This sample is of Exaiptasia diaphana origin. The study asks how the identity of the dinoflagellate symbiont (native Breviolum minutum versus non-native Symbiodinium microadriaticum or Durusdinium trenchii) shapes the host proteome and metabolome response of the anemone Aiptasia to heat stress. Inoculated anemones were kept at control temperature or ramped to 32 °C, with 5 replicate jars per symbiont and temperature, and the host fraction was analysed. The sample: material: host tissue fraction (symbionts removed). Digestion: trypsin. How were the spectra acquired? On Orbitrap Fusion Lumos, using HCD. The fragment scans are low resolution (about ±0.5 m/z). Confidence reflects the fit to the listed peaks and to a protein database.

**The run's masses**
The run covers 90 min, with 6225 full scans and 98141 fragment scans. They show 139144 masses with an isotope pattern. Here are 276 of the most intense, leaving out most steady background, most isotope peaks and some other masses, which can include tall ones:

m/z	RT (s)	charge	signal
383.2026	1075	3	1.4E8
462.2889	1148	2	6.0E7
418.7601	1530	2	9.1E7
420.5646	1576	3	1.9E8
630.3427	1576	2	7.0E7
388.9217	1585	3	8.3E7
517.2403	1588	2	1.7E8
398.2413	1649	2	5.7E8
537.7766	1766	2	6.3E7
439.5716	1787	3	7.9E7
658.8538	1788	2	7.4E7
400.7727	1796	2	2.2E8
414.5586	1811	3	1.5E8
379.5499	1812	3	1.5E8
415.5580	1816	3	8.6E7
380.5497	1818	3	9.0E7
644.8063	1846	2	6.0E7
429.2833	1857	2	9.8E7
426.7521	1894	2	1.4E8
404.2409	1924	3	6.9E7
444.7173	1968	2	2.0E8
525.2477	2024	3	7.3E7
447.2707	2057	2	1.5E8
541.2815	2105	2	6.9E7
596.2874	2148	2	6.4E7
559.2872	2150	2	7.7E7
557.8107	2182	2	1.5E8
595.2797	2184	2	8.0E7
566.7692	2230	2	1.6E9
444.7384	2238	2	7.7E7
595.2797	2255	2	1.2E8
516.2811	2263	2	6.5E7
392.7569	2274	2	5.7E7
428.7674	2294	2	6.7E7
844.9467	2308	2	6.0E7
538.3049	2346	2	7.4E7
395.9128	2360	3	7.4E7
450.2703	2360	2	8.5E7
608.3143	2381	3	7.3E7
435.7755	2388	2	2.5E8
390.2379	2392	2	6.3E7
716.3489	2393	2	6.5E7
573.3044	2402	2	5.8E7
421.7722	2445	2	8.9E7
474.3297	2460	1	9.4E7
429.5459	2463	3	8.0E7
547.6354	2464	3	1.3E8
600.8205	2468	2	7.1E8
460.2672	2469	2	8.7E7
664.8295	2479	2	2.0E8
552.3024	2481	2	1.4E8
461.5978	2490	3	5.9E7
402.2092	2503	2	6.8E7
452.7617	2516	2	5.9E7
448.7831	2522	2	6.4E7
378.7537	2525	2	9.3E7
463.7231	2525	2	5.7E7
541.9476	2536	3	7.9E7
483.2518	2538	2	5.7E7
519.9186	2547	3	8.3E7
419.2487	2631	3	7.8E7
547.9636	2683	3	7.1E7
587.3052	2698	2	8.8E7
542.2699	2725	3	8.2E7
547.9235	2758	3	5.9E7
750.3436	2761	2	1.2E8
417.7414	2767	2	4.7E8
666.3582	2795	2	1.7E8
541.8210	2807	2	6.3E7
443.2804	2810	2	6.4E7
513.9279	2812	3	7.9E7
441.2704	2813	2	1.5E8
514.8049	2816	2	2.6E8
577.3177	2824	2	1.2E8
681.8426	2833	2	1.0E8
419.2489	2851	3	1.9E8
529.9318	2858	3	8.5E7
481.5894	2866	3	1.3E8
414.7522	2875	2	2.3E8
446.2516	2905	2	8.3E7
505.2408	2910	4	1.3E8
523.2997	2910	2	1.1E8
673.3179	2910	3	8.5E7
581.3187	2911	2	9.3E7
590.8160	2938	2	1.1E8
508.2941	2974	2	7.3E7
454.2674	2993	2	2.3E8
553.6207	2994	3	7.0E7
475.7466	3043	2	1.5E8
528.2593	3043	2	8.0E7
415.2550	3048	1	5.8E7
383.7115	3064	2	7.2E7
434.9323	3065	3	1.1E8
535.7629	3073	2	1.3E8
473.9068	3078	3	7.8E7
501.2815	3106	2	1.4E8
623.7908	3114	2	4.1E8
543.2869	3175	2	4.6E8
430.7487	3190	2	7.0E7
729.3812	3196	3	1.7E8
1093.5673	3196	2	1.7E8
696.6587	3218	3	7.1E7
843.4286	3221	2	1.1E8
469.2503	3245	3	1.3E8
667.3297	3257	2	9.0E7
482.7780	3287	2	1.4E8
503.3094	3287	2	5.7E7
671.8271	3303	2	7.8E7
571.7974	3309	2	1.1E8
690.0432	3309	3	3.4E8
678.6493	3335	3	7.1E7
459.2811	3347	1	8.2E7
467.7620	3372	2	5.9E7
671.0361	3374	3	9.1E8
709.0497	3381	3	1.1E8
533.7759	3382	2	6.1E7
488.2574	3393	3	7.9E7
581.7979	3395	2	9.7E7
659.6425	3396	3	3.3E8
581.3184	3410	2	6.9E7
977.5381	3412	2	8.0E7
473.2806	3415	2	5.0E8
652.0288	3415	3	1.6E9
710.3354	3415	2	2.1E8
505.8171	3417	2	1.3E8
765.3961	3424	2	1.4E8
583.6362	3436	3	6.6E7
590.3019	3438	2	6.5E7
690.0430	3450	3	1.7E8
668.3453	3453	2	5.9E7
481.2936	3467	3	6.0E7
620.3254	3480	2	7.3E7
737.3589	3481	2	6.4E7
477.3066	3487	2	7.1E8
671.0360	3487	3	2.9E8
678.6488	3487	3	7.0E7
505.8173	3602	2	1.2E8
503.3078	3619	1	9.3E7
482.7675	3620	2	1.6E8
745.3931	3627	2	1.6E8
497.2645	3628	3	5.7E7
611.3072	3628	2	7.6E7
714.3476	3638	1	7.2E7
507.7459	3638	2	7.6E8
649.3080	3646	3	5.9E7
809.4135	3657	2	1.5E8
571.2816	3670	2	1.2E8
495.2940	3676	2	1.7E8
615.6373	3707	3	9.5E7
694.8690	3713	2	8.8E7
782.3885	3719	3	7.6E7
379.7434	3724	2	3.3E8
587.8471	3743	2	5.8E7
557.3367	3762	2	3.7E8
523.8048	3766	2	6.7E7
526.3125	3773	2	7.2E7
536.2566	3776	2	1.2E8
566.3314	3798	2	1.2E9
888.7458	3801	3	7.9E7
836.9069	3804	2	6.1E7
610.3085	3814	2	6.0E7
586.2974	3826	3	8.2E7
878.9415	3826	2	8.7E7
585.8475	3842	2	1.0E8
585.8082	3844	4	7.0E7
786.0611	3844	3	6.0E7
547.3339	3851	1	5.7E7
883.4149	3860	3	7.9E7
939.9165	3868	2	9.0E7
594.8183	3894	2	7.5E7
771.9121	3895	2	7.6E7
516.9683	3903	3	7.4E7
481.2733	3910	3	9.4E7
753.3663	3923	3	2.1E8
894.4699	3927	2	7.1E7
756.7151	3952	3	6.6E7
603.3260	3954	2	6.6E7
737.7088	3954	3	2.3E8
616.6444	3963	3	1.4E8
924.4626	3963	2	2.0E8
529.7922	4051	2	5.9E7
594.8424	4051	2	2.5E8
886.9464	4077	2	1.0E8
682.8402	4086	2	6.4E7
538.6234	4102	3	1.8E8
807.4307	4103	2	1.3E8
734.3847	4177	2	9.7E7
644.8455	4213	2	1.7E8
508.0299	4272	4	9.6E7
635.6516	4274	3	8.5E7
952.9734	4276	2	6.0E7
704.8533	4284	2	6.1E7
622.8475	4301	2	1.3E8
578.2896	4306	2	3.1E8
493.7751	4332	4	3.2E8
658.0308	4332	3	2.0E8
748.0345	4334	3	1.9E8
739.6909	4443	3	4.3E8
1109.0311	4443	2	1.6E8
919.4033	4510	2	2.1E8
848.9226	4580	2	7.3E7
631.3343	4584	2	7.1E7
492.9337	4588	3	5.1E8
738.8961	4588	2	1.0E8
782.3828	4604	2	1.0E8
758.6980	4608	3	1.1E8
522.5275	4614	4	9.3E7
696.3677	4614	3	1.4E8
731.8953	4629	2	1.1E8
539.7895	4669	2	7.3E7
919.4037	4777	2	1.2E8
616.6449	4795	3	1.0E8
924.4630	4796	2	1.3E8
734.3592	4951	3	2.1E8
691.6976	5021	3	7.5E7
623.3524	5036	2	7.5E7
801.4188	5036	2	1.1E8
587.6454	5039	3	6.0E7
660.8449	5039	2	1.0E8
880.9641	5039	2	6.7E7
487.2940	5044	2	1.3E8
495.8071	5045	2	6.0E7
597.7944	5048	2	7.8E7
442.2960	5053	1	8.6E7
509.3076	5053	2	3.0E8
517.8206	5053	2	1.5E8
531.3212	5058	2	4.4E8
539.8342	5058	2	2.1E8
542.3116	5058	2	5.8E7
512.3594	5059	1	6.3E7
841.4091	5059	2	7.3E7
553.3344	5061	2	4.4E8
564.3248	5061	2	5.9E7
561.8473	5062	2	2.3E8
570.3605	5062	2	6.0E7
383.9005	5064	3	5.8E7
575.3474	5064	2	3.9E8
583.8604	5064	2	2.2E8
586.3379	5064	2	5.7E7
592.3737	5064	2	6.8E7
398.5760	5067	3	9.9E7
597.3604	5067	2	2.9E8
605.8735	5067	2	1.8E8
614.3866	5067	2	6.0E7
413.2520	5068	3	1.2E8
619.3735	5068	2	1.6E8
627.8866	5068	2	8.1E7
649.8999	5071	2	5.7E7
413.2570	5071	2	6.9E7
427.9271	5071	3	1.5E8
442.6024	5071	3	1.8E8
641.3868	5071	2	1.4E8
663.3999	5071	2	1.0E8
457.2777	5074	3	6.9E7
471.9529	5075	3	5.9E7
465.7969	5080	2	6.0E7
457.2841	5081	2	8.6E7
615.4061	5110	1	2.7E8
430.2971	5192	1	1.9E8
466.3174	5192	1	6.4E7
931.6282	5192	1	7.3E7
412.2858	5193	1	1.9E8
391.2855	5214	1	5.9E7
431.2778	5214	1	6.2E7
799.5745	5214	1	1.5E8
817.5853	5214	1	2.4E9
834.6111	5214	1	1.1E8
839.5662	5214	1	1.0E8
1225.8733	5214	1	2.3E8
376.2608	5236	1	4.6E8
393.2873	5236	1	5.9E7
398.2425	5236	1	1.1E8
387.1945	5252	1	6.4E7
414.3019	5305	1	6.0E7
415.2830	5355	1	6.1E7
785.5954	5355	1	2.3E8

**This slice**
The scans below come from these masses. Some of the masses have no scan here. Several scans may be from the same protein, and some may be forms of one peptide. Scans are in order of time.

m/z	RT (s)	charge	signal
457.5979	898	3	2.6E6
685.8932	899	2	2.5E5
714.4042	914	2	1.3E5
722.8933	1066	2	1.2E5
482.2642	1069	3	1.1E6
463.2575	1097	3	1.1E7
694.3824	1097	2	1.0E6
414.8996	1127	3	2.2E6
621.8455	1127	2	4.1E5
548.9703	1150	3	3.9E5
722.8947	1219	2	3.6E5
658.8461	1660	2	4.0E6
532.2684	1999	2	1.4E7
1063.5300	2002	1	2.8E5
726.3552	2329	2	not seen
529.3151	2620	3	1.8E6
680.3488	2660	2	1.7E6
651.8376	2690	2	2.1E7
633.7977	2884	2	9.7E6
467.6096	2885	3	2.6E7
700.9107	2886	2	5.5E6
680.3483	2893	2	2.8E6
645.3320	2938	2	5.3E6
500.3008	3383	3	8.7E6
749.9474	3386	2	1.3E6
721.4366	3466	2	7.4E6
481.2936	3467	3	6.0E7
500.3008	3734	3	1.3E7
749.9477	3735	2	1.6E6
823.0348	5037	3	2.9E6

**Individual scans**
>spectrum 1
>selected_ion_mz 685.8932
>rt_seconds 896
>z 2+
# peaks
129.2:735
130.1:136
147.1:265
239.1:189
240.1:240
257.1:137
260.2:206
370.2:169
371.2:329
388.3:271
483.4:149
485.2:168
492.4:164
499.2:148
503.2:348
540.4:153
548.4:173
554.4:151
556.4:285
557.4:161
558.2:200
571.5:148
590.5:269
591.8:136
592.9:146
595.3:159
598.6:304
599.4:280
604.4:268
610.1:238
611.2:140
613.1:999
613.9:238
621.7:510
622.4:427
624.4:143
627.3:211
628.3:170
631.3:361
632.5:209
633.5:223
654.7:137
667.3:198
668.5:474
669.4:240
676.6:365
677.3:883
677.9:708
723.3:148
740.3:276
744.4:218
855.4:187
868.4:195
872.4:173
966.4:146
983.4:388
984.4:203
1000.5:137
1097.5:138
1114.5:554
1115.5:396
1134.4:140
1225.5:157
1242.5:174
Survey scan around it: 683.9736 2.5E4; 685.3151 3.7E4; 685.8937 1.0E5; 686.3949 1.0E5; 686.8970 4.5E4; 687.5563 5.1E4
Assignments: y(1) 147.1, y(2) 260.2, y(3) 388.3, y(4) 503.2, y(5) 631.3, y(6) 744.4, y(7) 872.4, y(8) 1000.5, y(9) 1114.5, y(10) 1242.5, y(10)++ 621.7, b(2) 257.1, b(3) 371.2, b(4) 499.2, b(5) 627.3, b(6) 740.3, b(7) 868.4, b(8) 983.4, b(9)++ 556.4, y(3)-H2O 370.2, y(7)-NH3 855.4, b(2)-H2O 239.1, b(2)-NH3 240.1, b(6)-NH3 723.3, b(8)-NH3 966.4, p-H2O++ 677.3, b(8) M+1 984.4, y(9) M+1 1115.5
Peptide candidates: {"KQNQQLKDQLK": "confident, 99%"}
Source protein: Uncharacterized protein (A0A913WWE5)

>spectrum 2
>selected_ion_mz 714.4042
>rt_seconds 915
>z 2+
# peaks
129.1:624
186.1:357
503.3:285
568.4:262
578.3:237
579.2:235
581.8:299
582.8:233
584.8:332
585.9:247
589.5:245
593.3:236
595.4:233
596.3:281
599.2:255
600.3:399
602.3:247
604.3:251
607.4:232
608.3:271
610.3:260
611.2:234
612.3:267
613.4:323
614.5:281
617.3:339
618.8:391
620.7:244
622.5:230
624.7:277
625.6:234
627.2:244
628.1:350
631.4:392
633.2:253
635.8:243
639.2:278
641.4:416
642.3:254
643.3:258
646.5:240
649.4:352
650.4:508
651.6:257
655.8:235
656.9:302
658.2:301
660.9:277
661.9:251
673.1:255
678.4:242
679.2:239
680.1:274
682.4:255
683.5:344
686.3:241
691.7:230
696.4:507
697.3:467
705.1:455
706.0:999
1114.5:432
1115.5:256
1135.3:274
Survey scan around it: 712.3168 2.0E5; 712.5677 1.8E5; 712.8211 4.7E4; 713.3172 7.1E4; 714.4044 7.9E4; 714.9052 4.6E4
Assignments: -
Peptide candidates: no peptide assigned

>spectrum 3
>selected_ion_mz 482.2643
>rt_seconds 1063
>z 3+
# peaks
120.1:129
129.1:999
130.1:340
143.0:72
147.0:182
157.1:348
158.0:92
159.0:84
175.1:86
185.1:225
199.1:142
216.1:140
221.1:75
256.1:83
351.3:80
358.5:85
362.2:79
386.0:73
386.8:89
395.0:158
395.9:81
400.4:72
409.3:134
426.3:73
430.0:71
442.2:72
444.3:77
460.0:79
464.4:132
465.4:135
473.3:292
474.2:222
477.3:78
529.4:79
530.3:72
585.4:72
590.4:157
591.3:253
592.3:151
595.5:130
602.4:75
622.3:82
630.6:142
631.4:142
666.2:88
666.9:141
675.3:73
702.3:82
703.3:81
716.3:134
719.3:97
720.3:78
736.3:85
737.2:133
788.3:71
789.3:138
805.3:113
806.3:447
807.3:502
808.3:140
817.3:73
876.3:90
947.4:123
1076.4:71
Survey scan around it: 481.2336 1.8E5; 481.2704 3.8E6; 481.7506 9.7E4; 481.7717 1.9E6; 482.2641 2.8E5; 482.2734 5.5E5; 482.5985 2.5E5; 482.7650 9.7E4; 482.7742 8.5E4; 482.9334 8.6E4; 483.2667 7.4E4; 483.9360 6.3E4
Assignments: y(1) 147.0, y(5) 675.3, y(6) 789.3, y(6)++ 395.0, y(7) 876.3, y(8) 947.4, y(9) 1076.4, y(10)++ 595.5, y(11)++ 630.6, y(12)++ 666.2, b(2) 185.1, b(3) 256.1, y(1)-H2O 129.1, y(3)-H2O 442.2, y(8)-H2O++ 465.4, b(4)-H2O 351.3, a(2) 157.1
Peptide candidates: {"IAALEASNSQQK(cam)K": "leaning, 70%"}
Source protein: Uncharacterized protein (A0A913WWE5), if the peptide is right

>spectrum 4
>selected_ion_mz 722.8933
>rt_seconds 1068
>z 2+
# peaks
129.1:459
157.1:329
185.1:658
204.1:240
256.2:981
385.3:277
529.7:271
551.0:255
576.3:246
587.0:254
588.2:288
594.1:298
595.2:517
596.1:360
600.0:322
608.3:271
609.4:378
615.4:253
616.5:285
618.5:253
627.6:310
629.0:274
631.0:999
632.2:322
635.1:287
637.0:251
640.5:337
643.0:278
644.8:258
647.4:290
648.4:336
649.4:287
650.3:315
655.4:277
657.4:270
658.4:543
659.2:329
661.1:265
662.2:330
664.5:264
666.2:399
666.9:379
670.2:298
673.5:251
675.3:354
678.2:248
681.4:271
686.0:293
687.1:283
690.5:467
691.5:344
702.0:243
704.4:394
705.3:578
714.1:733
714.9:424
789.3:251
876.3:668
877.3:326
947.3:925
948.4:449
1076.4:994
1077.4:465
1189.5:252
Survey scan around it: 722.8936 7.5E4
Assignments: y(4) 588.2, y(5) 675.3, y(6) 789.3, y(7) 876.3, y(8) 947.3, y(9) 1076.4, y(10) 1189.5, y(10)++ 595.2, y(11)++ 631.0, y(12)++ 666.2, b(2) 185.1, b(3) 256.2, y(1)-H2O 129.1, y(9)-H2O++ 529.7, a(2) 157.1, y(12)-H2O++ or y(5)-H2O 657.4, p-H2O++ 714.1, y(7) M+1 877.3, y(8) M+1 948.4, y(9) M+1 1077.4
Peptide candidates: {"IAALEASNSQQK(cam)K": "leaning, 65%"}
Source protein: Uncharacterized protein (A0A913WWE5), if the peptide is right

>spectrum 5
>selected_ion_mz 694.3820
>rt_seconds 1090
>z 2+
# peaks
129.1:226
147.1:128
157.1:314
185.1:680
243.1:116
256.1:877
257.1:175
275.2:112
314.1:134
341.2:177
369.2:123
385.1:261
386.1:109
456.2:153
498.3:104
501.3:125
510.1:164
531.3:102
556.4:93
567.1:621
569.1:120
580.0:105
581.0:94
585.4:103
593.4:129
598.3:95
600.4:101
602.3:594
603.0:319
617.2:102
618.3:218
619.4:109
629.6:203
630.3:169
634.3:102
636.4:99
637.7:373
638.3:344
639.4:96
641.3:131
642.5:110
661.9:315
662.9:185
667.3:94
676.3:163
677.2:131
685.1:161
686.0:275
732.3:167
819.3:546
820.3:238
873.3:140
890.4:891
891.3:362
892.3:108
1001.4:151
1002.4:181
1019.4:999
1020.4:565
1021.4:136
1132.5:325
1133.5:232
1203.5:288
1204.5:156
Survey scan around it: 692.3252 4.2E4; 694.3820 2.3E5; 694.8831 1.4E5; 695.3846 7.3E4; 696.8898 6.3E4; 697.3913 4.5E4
Assignments: y(1) 147.1, y(2) 275.2, y(4) 531.3, y(5) 618.3, y(6) 732.3, y(7) 819.3, y(8) 890.4, y(9) 1019.4, y(9)++ 510.1, y(10) 1132.5, y(10)++ 567.1, y(11) 1203.5, y(11)++ 602.3, y(12)++ 637.7, b(2) 185.1, b(3) 256.1, b(4) 369.2, b(5) 498.3, b(6) 569.1, y(3)-H2O 385.1, y(9)-NH3 1002.4, a(2) 157.1, a(4) 341.2, y(5) M+1 619.4, y(7) M+1 820.3, y(8) M+1 891.3, y(9) M+1 1020.4, y(10) M+1 1133.5, y(11) M+1 1204.5
Peptide candidates: {"IAALEASNSQQKK": "confident, 99%"}
Source protein: Uncharacterized protein (A0A913WWE5)

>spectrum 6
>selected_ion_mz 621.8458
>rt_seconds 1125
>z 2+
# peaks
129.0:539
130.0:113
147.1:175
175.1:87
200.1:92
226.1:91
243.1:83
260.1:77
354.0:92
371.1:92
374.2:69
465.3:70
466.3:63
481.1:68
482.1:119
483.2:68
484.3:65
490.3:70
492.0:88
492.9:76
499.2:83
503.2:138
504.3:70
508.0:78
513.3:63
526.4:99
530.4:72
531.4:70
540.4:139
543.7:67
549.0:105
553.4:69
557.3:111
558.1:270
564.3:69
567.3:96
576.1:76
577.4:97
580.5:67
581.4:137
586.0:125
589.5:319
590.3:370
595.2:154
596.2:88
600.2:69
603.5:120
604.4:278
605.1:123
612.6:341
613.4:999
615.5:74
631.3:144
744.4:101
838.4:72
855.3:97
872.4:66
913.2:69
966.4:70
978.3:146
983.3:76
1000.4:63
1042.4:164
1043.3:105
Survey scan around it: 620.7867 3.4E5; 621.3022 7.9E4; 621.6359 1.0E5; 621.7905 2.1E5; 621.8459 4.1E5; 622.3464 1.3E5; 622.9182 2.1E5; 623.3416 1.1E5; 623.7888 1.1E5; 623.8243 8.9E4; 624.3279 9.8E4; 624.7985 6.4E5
Against scan 1, the neutral mass is about 128.09 Da lighter. Shared peaks include that scan's y(1), y(2), y(4), y(5), y(6), y(7) and y(8). Shifted by that mass: scan 1's b(3) to 243.1 (b(2) here), b(4) to 371.1 (b(3) here), b(5) to 499.2 (b(4) here), b(8) to 855.3 (b(7) here).
Assignments: y(1) 147.1, y(2) 260.1, y(4) 503.2, y(5) 631.3, y(6) 744.4, y(7) 872.4, y(8) 1000.4, b(2) 243.1, b(3) 371.1, b(4) 499.2, b(7) 855.3, b(8) 983.3, y(1)-H2O 129.0, b(2)-NH3 226.1, b(3)-NH3 354.0, b(4)-H2O 481.1, b(4)-NH3 482.1, b(5)-NH3 595.2, b(7)-NH3 838.4, b(8)-NH3 966.4, y(9)-H2O++ or b(9)++ 549.0, p-H2O++ 612.6
Peptide candidates: {"QNQQLKDQLK": "confident, 99%"}
Source protein: Uncharacterized protein (A0A913WWE5)

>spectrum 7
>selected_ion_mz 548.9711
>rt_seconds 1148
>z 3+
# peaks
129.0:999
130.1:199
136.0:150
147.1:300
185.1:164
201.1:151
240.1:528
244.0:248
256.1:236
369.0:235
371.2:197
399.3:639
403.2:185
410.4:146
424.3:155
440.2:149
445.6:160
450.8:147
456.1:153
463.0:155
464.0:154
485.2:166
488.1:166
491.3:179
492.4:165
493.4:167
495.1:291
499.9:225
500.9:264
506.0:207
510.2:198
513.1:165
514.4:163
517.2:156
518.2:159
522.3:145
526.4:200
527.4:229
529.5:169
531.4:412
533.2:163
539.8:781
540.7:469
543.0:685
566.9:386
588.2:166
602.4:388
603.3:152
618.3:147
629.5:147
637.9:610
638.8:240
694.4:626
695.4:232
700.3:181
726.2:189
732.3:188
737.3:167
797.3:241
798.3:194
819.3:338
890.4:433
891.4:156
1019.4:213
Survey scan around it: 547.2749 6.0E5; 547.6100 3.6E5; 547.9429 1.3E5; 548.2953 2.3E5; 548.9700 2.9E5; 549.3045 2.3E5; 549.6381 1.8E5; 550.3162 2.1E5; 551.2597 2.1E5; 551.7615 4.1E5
Compared with scan 5, the neutral mass is about 257.14 Da heavier. Recurring here: that scan's y(6), y(7), y(8), y(9), y(9)++, y(10)++, y(11)++ and y(12)++.
Assignments: y(1) 147.1, y(3) 403.2, y(4) 531.4, y(5) 618.3, y(6) 732.3, y(7) 819.3, y(7)++ 410.4, y(8) 890.4, y(8)++ 445.6, y(9) 1019.4, y(9)++ 510.2, y(10)++ 566.9, y(11)++ 602.4, y(12)++ 637.9, y(13)++ 694.4, b(3) 371.2, b(10)++ 514.4, y(1)-H2O 129.0, b(2)-H2O 240.1, b(7)-H2O 737.3, a(5) 485.2, p-H2O+++ 543.0, y(8) M+1 891.4
Peptide candidates: {"EKIAALEASNSQQKK": "confident, 99%"}
Source protein: Uncharacterized protein (A0A913WWE5)

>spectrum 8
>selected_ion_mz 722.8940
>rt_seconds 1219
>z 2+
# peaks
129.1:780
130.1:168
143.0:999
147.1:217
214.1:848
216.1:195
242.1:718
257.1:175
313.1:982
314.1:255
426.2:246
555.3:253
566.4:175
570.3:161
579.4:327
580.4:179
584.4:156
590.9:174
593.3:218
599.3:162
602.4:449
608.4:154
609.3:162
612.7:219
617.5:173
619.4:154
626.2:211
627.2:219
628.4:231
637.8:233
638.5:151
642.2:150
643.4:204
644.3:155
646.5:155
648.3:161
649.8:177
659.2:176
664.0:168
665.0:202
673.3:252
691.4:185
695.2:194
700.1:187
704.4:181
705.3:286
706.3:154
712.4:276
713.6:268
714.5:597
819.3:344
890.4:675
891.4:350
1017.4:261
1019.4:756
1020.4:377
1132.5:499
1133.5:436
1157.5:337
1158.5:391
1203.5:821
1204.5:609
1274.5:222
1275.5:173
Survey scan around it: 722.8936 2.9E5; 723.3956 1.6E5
Relative to scan 5, this peptide measures about 57.02 Da heavier. The peaks in common include scan 5's y(1), y(7), y(8), y(9), y(10), y(11), y(11)++ and y(12)++. Moved by the same mass: scan 5's b(2) to 242.1, b(3) to 313.1, b(4) to 426.2, b(5) to 555.3, b(6) to 626.2.
Assignments: y(1) 147.1, y(7) 819.3, y(8) 890.4, y(9) 1019.4, y(10) 1132.5, y(11) 1203.5, y(11)++ 602.4, y(12) 1274.5, y(12)++ 637.8, b(2) 242.1, b(3) 313.1, b(4) 426.2, b(5) 555.3, b(6) 626.2, b(12)++ 649.8, y(1)-H2O 129.1, y(2)-H2O 257.1, b(7)-H2O 695.2, a(1) 143.0, a(2) 214.1, y(8) M+1 891.4, y(9) M+1 1020.4, y(10) M+1 1133.5, y(11) M+1 1204.5, y(12) M+1 1275.5
Peptide candidates: {"(cam)-IAALEASNSQQKK": "leaning, 75%"}
Source protein: Uncharacterized protein (A0A913WWE5), if the peptide is right

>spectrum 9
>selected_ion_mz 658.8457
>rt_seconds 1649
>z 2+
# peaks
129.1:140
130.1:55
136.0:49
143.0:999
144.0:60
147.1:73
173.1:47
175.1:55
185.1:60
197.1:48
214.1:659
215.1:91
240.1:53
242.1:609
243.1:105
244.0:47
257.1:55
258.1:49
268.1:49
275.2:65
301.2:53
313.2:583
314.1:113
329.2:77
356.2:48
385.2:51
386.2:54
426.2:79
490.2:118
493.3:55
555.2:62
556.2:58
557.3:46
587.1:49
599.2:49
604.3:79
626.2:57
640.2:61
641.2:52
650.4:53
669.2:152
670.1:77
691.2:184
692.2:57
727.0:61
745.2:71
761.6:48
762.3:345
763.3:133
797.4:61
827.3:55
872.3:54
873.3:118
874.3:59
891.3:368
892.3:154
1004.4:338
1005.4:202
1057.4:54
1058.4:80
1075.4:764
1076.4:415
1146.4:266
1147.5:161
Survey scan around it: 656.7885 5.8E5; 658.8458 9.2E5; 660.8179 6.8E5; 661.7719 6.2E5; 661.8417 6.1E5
Assignments: y(1) 147.1, y(2) 275.2, y(4) 490.2, y(5) 604.3, y(6) 691.2, y(7) 762.3, y(8) 891.3, y(9) 1004.4, y(10) 1075.4, y(11) 1146.4, b(2) 242.1, b(3) 313.2, b(4) 426.2, b(5) 555.2, b(6) 626.2, b(8) 827.3, y(1)-H2O 129.1, y(2)-H2O 257.1, y(3)-H2O 385.2, y(3)-NH3 386.2, y(7)-NH3 745.2, y(8)-H2O 873.3, y(10)-H2O 1057.4, y(10)-NH3 1058.4, a(1) 143.0, a(2) 214.1, y(6) M+1 692.2, y(7) M+1 763.3, y(8) M+1 892.3, y(9) M+1 1005.4, y(10) M+1 1076.4, y(11) M+1 1147.5
Peptide candidates: {"(cam)-IAALEASNSQQK": "fairly confident, 85%"}
Source protein: Uncharacterized protein (A0A913WWE5)

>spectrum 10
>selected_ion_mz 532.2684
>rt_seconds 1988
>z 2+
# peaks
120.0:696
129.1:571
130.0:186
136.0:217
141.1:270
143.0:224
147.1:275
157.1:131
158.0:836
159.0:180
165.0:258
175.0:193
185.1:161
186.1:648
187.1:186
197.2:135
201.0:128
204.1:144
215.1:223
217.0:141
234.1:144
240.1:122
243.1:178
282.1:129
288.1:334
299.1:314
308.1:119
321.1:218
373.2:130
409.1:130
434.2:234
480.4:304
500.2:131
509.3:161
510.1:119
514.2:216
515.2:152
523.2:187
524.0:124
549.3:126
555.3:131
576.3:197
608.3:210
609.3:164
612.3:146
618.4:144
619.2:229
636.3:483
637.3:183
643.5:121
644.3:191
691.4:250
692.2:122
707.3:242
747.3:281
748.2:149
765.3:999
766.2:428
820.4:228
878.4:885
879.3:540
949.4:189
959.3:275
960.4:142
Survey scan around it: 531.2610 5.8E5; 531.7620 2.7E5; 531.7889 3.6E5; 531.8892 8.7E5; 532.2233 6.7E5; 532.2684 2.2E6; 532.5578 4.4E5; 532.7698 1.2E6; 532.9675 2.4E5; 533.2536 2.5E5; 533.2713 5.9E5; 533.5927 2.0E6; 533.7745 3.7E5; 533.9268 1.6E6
Assignments: y(1) 147.1, y(2) 234.1, y(3) 321.1, y(4) 434.2, y(5) 549.3, y(6) 636.3, y(7) 765.3, y(8) 878.4, y(9) 949.4, b(2) 186.1, b(3) 299.1, y(1)-H2O 129.1, y(2)-NH3 217.0, y(6)-NH3 619.2, y(7)-H2O 747.3, b(3)-NH3 282.1, b(6)-H2O 612.3, a(2) 158.0, p-H2O++ 523.2, y(6) M+1 637.3, y(7) M+1 766.2, y(8) M+1 879.3
Peptide candidates: {"NALESDLSSK": "confident, 99%"}
Source protein: Uncharacterized protein (A0A913WWE5)

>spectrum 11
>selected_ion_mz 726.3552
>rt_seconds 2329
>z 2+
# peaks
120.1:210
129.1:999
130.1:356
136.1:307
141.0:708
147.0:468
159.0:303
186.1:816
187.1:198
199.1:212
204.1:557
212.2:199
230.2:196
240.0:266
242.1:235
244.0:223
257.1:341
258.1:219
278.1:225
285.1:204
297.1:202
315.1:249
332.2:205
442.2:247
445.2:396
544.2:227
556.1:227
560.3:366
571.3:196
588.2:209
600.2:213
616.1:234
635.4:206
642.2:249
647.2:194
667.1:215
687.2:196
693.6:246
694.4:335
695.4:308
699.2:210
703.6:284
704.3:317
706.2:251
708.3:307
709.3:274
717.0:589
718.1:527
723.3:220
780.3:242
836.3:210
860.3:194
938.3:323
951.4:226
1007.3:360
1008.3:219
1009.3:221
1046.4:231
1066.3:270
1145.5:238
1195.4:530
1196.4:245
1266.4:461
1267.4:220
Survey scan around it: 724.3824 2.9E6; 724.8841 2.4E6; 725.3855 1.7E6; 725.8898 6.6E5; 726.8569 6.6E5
Assignments: y(1) 147.0, y(2) 204.1, y(3) 332.2, y(4) 445.2, y(5) 560.3, y(6) 723.3, y(7) 836.3, y(8) 951.4, y(9) 1066.3, y(10) 1195.4, y(11) 1266.4, b(1) 186.1, b(2) 257.1, b(5) 616.1, b(8) 1007.3, y(1)-H2O 129.1, y(3)-NH3 315.1, y(6)-NH3 706.2, b(2)-NH3 240.0, a(5) 588.2, p-H2O++ 717.0, imm Y 136.1, b(8) M+1 1008.3, y(10) M+1 1196.4, y(11) M+1 1267.4
Peptide candidates: {"(cam)-KAEDDLYDLQGK": "leaning, 80%", "K(cam)AEDDLYDLQGK": "doubtful, 5%"}
Source protein: Uncharacterized protein (A0A913WWE5)

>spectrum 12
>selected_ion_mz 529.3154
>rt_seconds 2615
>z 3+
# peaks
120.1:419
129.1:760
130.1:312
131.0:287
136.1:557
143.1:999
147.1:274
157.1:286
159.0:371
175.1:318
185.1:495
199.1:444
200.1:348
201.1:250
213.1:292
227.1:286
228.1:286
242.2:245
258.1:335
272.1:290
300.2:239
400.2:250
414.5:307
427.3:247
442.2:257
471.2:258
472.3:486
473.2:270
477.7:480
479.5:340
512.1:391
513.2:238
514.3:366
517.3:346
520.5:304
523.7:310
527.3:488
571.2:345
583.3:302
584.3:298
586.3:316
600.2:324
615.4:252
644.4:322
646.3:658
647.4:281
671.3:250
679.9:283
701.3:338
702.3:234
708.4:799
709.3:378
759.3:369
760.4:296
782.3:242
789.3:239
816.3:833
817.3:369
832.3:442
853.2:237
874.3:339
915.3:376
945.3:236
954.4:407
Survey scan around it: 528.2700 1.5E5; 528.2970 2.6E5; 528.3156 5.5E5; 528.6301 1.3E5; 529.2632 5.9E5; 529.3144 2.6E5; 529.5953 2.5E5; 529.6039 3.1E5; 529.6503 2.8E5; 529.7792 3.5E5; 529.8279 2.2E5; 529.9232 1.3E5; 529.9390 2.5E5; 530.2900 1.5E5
Assignments: y(1) 147.1, y(4) 517.3, y(5) 646.3, y(6) 759.3, y(11)++ 679.9, y(12)++ 708.4, b(2) 228.1, b(7)++ 414.5, b(8)++ 471.2, b(10)++ 586.3, y(1)-H2O 129.1, a(1) 143.1, y(5) M+1 647.4
Peptide candidates: {"(cam)-IGKLETQIETLRK": "leaning, 80%"}
Source protein: Uncharacterized protein (A0A913WWE5), if the peptide is right

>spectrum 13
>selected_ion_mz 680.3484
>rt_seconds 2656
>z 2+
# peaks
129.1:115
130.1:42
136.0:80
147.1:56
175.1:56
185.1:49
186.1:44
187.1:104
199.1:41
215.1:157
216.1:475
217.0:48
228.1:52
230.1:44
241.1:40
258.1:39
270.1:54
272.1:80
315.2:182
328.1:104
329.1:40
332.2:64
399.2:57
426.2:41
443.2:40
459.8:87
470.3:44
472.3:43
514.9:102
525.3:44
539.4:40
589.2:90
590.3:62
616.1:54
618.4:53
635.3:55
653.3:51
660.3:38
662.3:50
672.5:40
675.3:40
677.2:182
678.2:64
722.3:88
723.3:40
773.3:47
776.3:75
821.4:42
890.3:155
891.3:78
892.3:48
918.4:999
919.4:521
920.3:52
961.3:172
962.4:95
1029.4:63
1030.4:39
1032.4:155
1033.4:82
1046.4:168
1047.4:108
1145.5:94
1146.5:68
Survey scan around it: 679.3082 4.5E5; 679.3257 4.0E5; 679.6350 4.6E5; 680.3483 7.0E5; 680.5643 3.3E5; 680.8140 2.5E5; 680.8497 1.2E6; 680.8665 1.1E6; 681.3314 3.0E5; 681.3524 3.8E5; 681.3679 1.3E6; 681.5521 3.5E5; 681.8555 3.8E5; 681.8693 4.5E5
Assignments: y(1) 175.1, y(6) 677.2, y(7) 776.3, y(8) 890.3, y(9) 961.3, y(10) 1032.4, y(11) 1145.5, b(2) 215.1, b(3) 328.1, b(4) 399.2, b(5) 470.3, y(2)-H2O 228.1, y(6)-NH3 660.3, a(2) 187.1, y(6) M+1 678.2, y(8) M+1 891.3, y(9) M+1 962.4, y(10) M+1 1033.4, y(11) M+1 1146.5
Peptide candidates: {"DVLAANVSAD(cam)TAR": "leaning, 70%"}
Source protein: Uncharacterized protein (A0A913WWE5), if the peptide is right

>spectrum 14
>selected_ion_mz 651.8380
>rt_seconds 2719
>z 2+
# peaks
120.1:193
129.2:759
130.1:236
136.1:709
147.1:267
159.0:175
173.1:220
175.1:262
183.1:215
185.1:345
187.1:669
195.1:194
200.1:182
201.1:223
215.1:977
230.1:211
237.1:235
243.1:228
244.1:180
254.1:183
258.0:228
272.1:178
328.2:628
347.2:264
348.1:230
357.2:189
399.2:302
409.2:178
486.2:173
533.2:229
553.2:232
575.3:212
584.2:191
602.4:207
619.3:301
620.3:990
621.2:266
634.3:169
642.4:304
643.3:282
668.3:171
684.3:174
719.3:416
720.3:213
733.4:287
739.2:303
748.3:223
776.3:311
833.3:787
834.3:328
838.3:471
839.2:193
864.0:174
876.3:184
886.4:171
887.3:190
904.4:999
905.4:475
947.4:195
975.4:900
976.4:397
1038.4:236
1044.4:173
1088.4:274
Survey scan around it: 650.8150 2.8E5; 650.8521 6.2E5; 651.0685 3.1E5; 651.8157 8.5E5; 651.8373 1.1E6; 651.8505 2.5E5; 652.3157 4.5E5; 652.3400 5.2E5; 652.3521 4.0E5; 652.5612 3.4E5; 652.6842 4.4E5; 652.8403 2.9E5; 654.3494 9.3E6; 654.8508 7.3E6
Assignments: y(1) 175.1, y(3) 347.2, y(5) 533.2, y(6) 620.3, y(7) 719.3, y(8) 833.3, y(9) 904.4, y(10) 975.4, y(11) 1088.4, b(2) 215.1, b(3) 328.2, b(4) 399.2, b(6) 584.2, a(2) 187.1, p-H2O++ 642.4, y(6) M+1 621.2, y(7) M+1 720.3, y(8) M+1 834.3, y(9) M+1 905.4, y(10) M+1 976.4
Peptide candidates: {"DVLAANVSADTAR": "confident, 99%"}
Source protein: Uncharacterized protein (A0A913WWE5)

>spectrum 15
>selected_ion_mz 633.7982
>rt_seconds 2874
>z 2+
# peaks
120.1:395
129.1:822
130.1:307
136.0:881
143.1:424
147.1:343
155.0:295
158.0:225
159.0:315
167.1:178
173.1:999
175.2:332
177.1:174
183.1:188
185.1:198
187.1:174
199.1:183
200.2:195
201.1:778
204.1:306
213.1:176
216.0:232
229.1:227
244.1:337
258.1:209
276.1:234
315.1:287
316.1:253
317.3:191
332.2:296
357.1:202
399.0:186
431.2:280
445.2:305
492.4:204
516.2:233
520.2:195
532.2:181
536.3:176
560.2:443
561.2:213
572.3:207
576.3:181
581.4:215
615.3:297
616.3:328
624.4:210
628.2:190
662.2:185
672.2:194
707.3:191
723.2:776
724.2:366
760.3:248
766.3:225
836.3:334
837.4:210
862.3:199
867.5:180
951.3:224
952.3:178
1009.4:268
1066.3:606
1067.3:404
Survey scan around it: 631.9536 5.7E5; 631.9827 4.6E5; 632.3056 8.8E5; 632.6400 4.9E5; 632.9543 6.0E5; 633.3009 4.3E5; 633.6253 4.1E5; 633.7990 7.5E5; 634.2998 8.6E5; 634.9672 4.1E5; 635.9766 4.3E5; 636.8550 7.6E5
Assignments: y(1) 147.1, y(2) 204.1, y(3) 332.2, y(4) 445.2, y(5) 560.2, y(6) 723.2, y(7) 836.3, y(8) 951.3, y(9) 1066.3, b(2) 201.1, b(3) 316.1, b(4) 431.2, b(6) 707.3, y(1)-H2O 129.1, y(2)-NH3 187.1, y(3)-NH3 315.1, a(2) 173.1, a(5) 516.2, imm Y 136.0, y(5) M+1 561.2, y(6) M+1 724.2, y(7) M+1 837.4, y(9) M+1 1067.3
Peptide candidates: {"AEDDLYDLQGK": "confident, 99%"}
Source protein: Uncharacterized protein (A0A913WWE5)

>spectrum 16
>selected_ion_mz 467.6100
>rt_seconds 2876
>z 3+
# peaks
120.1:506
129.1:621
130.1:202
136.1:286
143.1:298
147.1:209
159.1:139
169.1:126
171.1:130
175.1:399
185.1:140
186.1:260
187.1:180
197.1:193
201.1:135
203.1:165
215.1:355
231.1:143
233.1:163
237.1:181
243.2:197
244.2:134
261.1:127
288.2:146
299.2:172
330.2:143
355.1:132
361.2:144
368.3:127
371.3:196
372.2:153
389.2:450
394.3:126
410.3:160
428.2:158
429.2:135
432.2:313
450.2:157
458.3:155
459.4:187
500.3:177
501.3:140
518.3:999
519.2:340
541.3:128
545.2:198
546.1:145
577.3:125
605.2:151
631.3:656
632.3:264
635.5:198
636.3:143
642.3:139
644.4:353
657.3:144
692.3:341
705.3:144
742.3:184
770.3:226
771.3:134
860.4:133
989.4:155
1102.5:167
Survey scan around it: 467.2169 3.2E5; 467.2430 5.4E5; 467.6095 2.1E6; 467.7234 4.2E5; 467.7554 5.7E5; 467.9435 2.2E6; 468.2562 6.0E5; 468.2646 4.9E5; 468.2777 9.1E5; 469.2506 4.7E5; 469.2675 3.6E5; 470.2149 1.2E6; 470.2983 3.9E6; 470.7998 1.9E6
Assignments: y(1) 175.1, y(2) 288.2, y(3) 389.2, y(4) 518.3, y(5) 631.3, y(7) 860.4, y(8) 989.4, y(9) 1102.5, y(11)++ 644.4, b(2) 171.1, b(3) 299.2, b(5) 541.3, b(6) 642.3, b(7) 770.3, y(4)-H2O 500.3, a(2) 143.1, y(4) M+1 519.2, y(5) M+1 632.3, b(7) M+1 771.3
Peptide candidates: {"IGKLETQIETLR": "confident, 99%"}
Source protein: Uncharacterized protein (A0A913WWE5)

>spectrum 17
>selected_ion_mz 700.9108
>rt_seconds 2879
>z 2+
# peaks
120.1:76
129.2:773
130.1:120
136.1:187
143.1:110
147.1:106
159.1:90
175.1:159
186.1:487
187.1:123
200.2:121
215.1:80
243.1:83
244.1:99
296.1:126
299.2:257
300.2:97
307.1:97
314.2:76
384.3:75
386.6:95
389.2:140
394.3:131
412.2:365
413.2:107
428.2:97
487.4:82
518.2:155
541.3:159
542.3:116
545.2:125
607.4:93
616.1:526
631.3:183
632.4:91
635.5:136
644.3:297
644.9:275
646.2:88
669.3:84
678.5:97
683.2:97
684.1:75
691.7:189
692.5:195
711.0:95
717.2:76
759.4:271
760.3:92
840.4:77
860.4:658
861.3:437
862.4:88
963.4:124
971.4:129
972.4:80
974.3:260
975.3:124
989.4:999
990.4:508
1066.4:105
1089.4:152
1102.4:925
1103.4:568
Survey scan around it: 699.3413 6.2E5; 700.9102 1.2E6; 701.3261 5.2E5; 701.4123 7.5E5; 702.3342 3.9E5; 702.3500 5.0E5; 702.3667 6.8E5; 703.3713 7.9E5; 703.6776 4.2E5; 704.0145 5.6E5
Same neutral mass as scan 16, in a different charge state and at about the same time. Recurring here: that scan's y(1), y(3), y(4), y(5), y(7), y(8), y(9) and y(11)++.
Assignments: y(1) 175.1, y(3) 389.2, y(4) 518.2, y(5) 631.3, y(6) 759.4, y(7) 860.4, y(8) 989.4, y(9) 1102.4, y(10)++ 616.1, y(11)++ 644.3, b(3) 299.2, b(4) 412.2, b(5) 541.3, y(8)-H2O 971.4, b(4)-H2O 394.3, a(2) 143.1, a(4) 384.3, b(4) M+1 413.2, y(5) M+1 632.4, y(6) M+1 760.3, y(7) M+1 861.3, y(8) M+1 990.4, y(9) M+1 1103.4
Peptide candidates: {"IGKLETQIETLR": "confident, 99%"}
Source protein: Uncharacterized protein (A0A913WWE5)

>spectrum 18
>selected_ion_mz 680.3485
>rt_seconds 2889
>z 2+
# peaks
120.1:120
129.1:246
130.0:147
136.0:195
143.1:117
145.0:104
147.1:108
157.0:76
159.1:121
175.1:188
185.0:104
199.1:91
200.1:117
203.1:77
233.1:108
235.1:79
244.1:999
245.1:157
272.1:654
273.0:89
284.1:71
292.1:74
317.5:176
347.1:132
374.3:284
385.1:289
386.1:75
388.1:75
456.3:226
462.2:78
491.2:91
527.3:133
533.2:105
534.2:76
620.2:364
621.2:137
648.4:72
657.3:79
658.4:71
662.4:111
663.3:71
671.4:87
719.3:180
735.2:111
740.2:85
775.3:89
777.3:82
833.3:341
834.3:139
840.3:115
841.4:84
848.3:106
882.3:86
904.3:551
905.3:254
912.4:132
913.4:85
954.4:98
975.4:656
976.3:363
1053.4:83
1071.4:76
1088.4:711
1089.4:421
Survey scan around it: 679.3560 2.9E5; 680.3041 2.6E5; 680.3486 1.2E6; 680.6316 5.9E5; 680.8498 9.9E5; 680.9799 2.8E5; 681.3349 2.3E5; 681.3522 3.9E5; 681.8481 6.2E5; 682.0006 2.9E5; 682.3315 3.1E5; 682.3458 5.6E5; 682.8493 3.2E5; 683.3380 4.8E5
Relative to scan 14, this peptide measures about 57.02 Da heavier. Recurring here: that scan's y(3), y(5), y(6), y(7), y(8), y(9), y(10) and y(11). Moved by the same mass: scan 14's b(2) to 272.1, b(3) to 385.1, b(4) to 456.3.
Assignments: y(1) 175.1, y(3) 347.1, y(4) 462.2, y(5) 533.2, y(6) 620.2, y(7) 719.3, y(8) 833.3, y(9) 904.3, y(10) 975.4, y(11) 1088.4, b(2) 272.1, b(3) 385.1, b(4) 456.3, b(5) 527.3, b(7) 740.2, y(1)-H2O 157.0, y(11)-NH3 1071.4, a(1) 145.0, a(2) 244.1, p-H2O++ 671.4, b(3) M+1 386.1, y(6) M+1 621.2, y(8) M+1 834.3, y(9) M+1 905.3, y(10) M+1 976.3, y(11) M+1 1089.4
Peptide candidates: {"(cam)-DVLAANVSADTAR": "tentative, 55%", "D(cam)VLAANVSADTAR": "doubtful, 15%"}
Source protein: Uncharacterized protein (A0A913WWE5), if the peptide is right

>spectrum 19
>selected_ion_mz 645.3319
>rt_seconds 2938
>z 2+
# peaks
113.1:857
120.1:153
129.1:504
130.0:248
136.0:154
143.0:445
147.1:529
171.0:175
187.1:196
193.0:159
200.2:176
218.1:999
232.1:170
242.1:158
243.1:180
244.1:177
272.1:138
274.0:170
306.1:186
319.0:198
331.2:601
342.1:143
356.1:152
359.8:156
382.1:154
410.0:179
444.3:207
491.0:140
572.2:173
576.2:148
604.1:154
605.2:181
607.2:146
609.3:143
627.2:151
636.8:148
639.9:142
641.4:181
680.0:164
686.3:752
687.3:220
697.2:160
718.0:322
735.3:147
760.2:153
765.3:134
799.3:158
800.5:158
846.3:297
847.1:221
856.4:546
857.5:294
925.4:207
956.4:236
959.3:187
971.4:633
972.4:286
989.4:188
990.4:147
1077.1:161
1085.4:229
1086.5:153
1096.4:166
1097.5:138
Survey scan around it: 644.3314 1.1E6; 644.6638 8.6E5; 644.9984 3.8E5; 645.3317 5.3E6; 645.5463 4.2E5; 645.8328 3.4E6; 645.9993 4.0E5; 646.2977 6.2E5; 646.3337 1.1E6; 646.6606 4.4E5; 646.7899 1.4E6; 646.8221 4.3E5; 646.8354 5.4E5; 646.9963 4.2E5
Assignments: y(1) 147.1, y(2) 218.1, y(3) 331.2, y(4) 444.3, y(5) 572.2, y(6) 686.3, y(7) 799.3, y(8) 856.4, y(9) 971.4, y(10) 1085.4, b(2) 319.0, b(4) 491.0, b(5) 604.1, b(7) 846.3, b(8) 959.3, y(1)-H2O 129.1, a(5) 576.2, y(6) M+1 687.3, y(8) M+1 857.5, y(9) M+1 972.4, y(10) M+1 1086.5
Peptide candidates: {"(cam)-M(ox)NDGLNQIIAK": "fairly confident, 90%"}
Source protein: Uncharacterized protein (A0A913WWE5)

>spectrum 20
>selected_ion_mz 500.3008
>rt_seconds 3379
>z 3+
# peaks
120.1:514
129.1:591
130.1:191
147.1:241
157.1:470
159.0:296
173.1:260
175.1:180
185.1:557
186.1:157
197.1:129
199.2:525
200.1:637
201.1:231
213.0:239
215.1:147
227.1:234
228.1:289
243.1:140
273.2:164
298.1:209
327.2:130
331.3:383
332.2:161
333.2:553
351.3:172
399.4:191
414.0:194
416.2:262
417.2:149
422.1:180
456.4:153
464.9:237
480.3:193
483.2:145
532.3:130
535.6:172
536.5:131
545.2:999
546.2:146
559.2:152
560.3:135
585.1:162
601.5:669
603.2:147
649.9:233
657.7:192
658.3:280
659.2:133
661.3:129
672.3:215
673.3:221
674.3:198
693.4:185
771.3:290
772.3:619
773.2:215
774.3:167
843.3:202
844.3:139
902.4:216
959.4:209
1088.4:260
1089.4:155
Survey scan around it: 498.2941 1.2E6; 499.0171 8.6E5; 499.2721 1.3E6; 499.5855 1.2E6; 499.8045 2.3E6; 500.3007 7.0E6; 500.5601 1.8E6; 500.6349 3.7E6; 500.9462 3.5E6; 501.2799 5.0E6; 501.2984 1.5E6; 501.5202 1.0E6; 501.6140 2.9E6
Assignments: y(1) 147.1, y(4) 532.3, y(5) 661.3, y(5)++ 331.3, y(7) 902.4, y(8) 959.4, y(8)++ 480.3, y(9) 1088.4, y(9)++ 545.2, y(10)++ 601.5, y(11)++ 658.3, y(12)++ 693.4, b(2) 185.1, b(3) 298.1, y(1)-H2O 129.1, a(2) 157.1, y(9) M+1 1089.4
Peptide candidates: {"LAILEGQLESIK(cam)K": "fairly confident, 85%"}
Source protein: Uncharacterized protein (A0A913WWE5)

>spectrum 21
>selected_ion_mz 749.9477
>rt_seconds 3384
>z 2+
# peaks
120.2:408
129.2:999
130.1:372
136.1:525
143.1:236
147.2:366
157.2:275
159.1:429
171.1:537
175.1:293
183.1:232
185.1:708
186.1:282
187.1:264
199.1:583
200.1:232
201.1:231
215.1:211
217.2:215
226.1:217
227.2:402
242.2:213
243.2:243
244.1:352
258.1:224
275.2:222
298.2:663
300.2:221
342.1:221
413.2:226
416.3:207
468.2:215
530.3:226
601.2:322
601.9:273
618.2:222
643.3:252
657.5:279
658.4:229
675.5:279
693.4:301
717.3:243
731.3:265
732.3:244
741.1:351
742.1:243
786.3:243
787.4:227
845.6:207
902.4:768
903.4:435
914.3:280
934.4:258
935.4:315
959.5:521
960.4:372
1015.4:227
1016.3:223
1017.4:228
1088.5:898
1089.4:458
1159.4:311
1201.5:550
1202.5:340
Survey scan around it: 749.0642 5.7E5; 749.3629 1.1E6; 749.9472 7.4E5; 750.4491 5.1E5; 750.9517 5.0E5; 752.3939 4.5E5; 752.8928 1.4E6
The same neutral mass as scan 20, in a different charge state and at about the same time. A modification may sit on another residue here, which would move the fragments between the two sites. The peaks in common include scan 20's b(2), b(3), y(1), y(9), y(10)++ and y(12)++.
Assignments: y(1) 147.2, y(2) 275.2, y(6) 717.3, y(7) 845.6, y(8) 902.4, y(9) 1088.5, y(10) 1201.5, y(10)++ 601.2, y(12)++ 693.4, b(2) 185.1, b(3) 298.2, y(2)-NH3 258.1, a(2) 157.2, p-H2O++ 741.1, y(8) M+1 903.4, y(9) M+1 1089.4, y(10) M+1 1202.5
Peptide candidates: {"LAILE(cam)GQLESIKK": "tentative, 60%", "LAILEGQLE(cam)SIKK": "doubtful, 10%"}
Source protein: Uncharacterized protein (A0A913WWE5), if the peptide is right

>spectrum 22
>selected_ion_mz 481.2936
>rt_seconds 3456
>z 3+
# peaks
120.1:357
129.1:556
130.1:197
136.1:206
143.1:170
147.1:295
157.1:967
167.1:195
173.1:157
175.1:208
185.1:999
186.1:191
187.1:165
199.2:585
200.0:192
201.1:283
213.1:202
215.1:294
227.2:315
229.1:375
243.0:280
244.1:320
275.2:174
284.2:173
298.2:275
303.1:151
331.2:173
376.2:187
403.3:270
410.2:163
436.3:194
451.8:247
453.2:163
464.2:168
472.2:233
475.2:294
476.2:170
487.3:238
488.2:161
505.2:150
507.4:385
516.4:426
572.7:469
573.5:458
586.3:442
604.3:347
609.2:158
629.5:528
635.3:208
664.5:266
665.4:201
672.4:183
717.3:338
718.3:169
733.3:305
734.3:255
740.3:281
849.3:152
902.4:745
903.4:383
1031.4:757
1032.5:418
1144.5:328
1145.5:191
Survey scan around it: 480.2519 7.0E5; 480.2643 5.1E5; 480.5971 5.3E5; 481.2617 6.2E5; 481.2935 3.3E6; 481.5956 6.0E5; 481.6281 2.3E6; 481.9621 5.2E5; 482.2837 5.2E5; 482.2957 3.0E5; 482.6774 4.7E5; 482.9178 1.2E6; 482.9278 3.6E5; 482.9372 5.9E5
Compared with scan 20, the neutral mass is about 57.02 Da lighter. The peaks in common include that scan's b(2), b(3) and y(1). Moved by the same mass, divided by the ion's charge: scan 20's y(4) to 475.2, y(5) to 604.3, y(8) to 902.4, y(8)++ to 451.8, y(9) to 1031.4.
Assignments: y(1) 147.1, y(2) 275.2, y(4) 475.2, y(5) 604.3, y(6) 717.3, y(8) 902.4, y(8)++ 451.8, y(9) 1031.4, y(9)++ 516.4, y(10) 1144.5, y(10)++ 572.7, y(11)++ 629.5, b(2) 185.1, b(3) 298.2, b(2)-H2O 167.1, a(2) 157.1, y(6) M+1 718.3, y(8) M+1 903.4, y(9) M+1 1032.5, y(10) M+1 1145.5
Peptide candidates: {"LAILEGQLESIKK": "confident, 99%"}
Source protein: Uncharacterized protein (A0A913WWE5)

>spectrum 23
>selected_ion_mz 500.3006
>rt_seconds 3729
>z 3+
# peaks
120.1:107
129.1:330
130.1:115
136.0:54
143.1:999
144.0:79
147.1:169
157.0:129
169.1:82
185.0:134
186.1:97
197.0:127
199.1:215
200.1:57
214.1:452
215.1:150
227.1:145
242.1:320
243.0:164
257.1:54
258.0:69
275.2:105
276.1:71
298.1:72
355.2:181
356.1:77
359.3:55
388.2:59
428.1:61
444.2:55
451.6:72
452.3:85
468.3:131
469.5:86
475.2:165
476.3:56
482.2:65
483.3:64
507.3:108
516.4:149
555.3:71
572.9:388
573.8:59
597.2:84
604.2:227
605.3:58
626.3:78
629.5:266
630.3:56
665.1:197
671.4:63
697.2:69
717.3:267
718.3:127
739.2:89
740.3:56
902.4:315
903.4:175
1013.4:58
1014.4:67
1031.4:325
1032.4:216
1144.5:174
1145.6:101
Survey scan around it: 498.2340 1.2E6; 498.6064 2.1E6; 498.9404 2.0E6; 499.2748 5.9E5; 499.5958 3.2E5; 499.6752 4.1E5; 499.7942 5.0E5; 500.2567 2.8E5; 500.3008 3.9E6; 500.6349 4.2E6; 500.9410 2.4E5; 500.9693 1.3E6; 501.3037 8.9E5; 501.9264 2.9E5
Relative to scan 22, this peptide measures about 57.02 Da heavier. The peaks in common include that scan's y(6), y(8), y(8)++, y(9), y(9)++, y(10), y(10)++ and y(11)++. Shifted by that mass: scan 22's b(2) to 242.1, b(3) to 355.2.
Assignments: y(1) 147.1, y(2) 275.2, y(3) 388.2, y(4) 475.2, y(5) 604.2, y(6) 717.3, y(6)++ 359.3, y(8) 902.4, y(8)++ 451.6, y(9) 1031.4, y(9)++ 516.4, y(10) 1144.5, y(10)++ 572.9, y(11)++ 629.5, y(12)++ 665.1, b(2) 242.1, b(3) 355.2, b(4) 468.3, b(5) 597.2, y(1)-H2O 129.1, y(2)-H2O 257.1, y(2)-NH3 258.0, y(9)-H2O++ 507.3, a(1) 143.1, a(2) 214.1, y(4) M+1 476.3, y(5) M+1 605.3, y(6) M+1 718.3, y(8) M+1 903.4, y(9) M+1 1032.4, y(10) M+1 1145.6
Peptide candidates: {"(cam)-LAILEGQLESIKK": "fairly confident, 85%"}
Source protein: Uncharacterized protein (A0A913WWE5)

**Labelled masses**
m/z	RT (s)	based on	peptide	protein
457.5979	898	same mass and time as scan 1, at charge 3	KQNQQLKDQLK	Uncharacterized protein (A0A913WWE5)
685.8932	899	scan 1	KQNQQLKDQLK	Uncharacterized protein (A0A913WWE5)
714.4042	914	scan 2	unknown	-
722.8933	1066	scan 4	IAALEASNSQQK(cam)K (uncertain)	Uncharacterized protein (A0A913WWE5), if the peptide is right
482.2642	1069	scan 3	IAALEASNSQQK(cam)K (uncertain)	Uncharacterized protein (A0A913WWE5), if the peptide is right
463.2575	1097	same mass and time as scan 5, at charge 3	IAALEASNSQQKK	Uncharacterized protein (A0A913WWE5)
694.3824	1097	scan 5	IAALEASNSQQKK	Uncharacterized protein (A0A913WWE5)
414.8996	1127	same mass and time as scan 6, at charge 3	QNQQLKDQLK	Uncharacterized protein (A0A913WWE5)
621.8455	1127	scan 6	QNQQLKDQLK	Uncharacterized protein (A0A913WWE5)
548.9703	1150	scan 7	EKIAALEASNSQQKK	Uncharacterized protein (A0A913WWE5)
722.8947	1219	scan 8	(cam)-IAALEASNSQQKK (uncertain)	Uncharacterized protein (A0A913WWE5), if the peptide is right
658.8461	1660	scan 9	(cam)-IAALEASNSQQK	Uncharacterized protein (A0A913WWE5)
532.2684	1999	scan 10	NALESDLSSK	Uncharacterized protein (A0A913WWE5)
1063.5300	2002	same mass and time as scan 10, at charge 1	NALESDLSSK	Uncharacterized protein (A0A913WWE5)
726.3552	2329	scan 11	(cam)-KAEDDLYDLQGK (site uncertain)	Uncharacterized protein (A0A913WWE5)
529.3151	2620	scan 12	(cam)-IGKLETQIETLRK (uncertain)	Uncharacterized protein (A0A913WWE5), if the peptide is right
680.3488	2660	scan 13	DVLAANVSAD(cam)TAR (uncertain)	Uncharacterized protein (A0A913WWE5), if the peptide is right
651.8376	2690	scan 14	DVLAANVSADTAR	Uncharacterized protein (A0A913WWE5)
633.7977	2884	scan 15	AEDDLYDLQGK	Uncharacterized protein (A0A913WWE5)
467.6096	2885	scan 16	IGKLETQIETLR	Uncharacterized protein (A0A913WWE5)
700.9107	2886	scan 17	IGKLETQIETLR	Uncharacterized protein (A0A913WWE5)
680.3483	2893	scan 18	(cam)-DVLAANVSADTAR (uncertain)	Uncharacterized protein (A0A913WWE5), if the peptide is right
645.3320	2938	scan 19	(cam)-M(ox)NDGLNQIIAK	Uncharacterized protein (A0A913WWE5)
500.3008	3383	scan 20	LAILEGQLESIK(cam)K	Uncharacterized protein (A0A913WWE5)
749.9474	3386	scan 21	LAILE(cam)GQLESIKK (uncertain)	Uncharacterized protein (A0A913WWE5), if the peptide is right
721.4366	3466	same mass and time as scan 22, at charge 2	LAILEGQLESIKK	Uncharacterized protein (A0A913WWE5)
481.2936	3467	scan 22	LAILEGQLESIKK	Uncharacterized protein (A0A913WWE5)
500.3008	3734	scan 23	(cam)-LAILEGQLESIKK	Uncharacterized protein (A0A913WWE5)
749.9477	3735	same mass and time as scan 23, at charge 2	(cam)-LAILEGQLESIKK	Uncharacterized protein (A0A913WWE5)
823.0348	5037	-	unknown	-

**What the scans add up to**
- Scans 1, 5, 6, 7, 9, 10, 11, 14, 15, 16, 17, 19, 20, 22 and 23: 12 peptides of Uncharacterized protein (A0A913WWE5). These scans cover residues 935-969, 980-1005, 1030-1042, 1074-1083 and 1087-1099 of its 2825 residues. Scans 3, 4, 8, 12, 13, 18 and 21 may belong here too.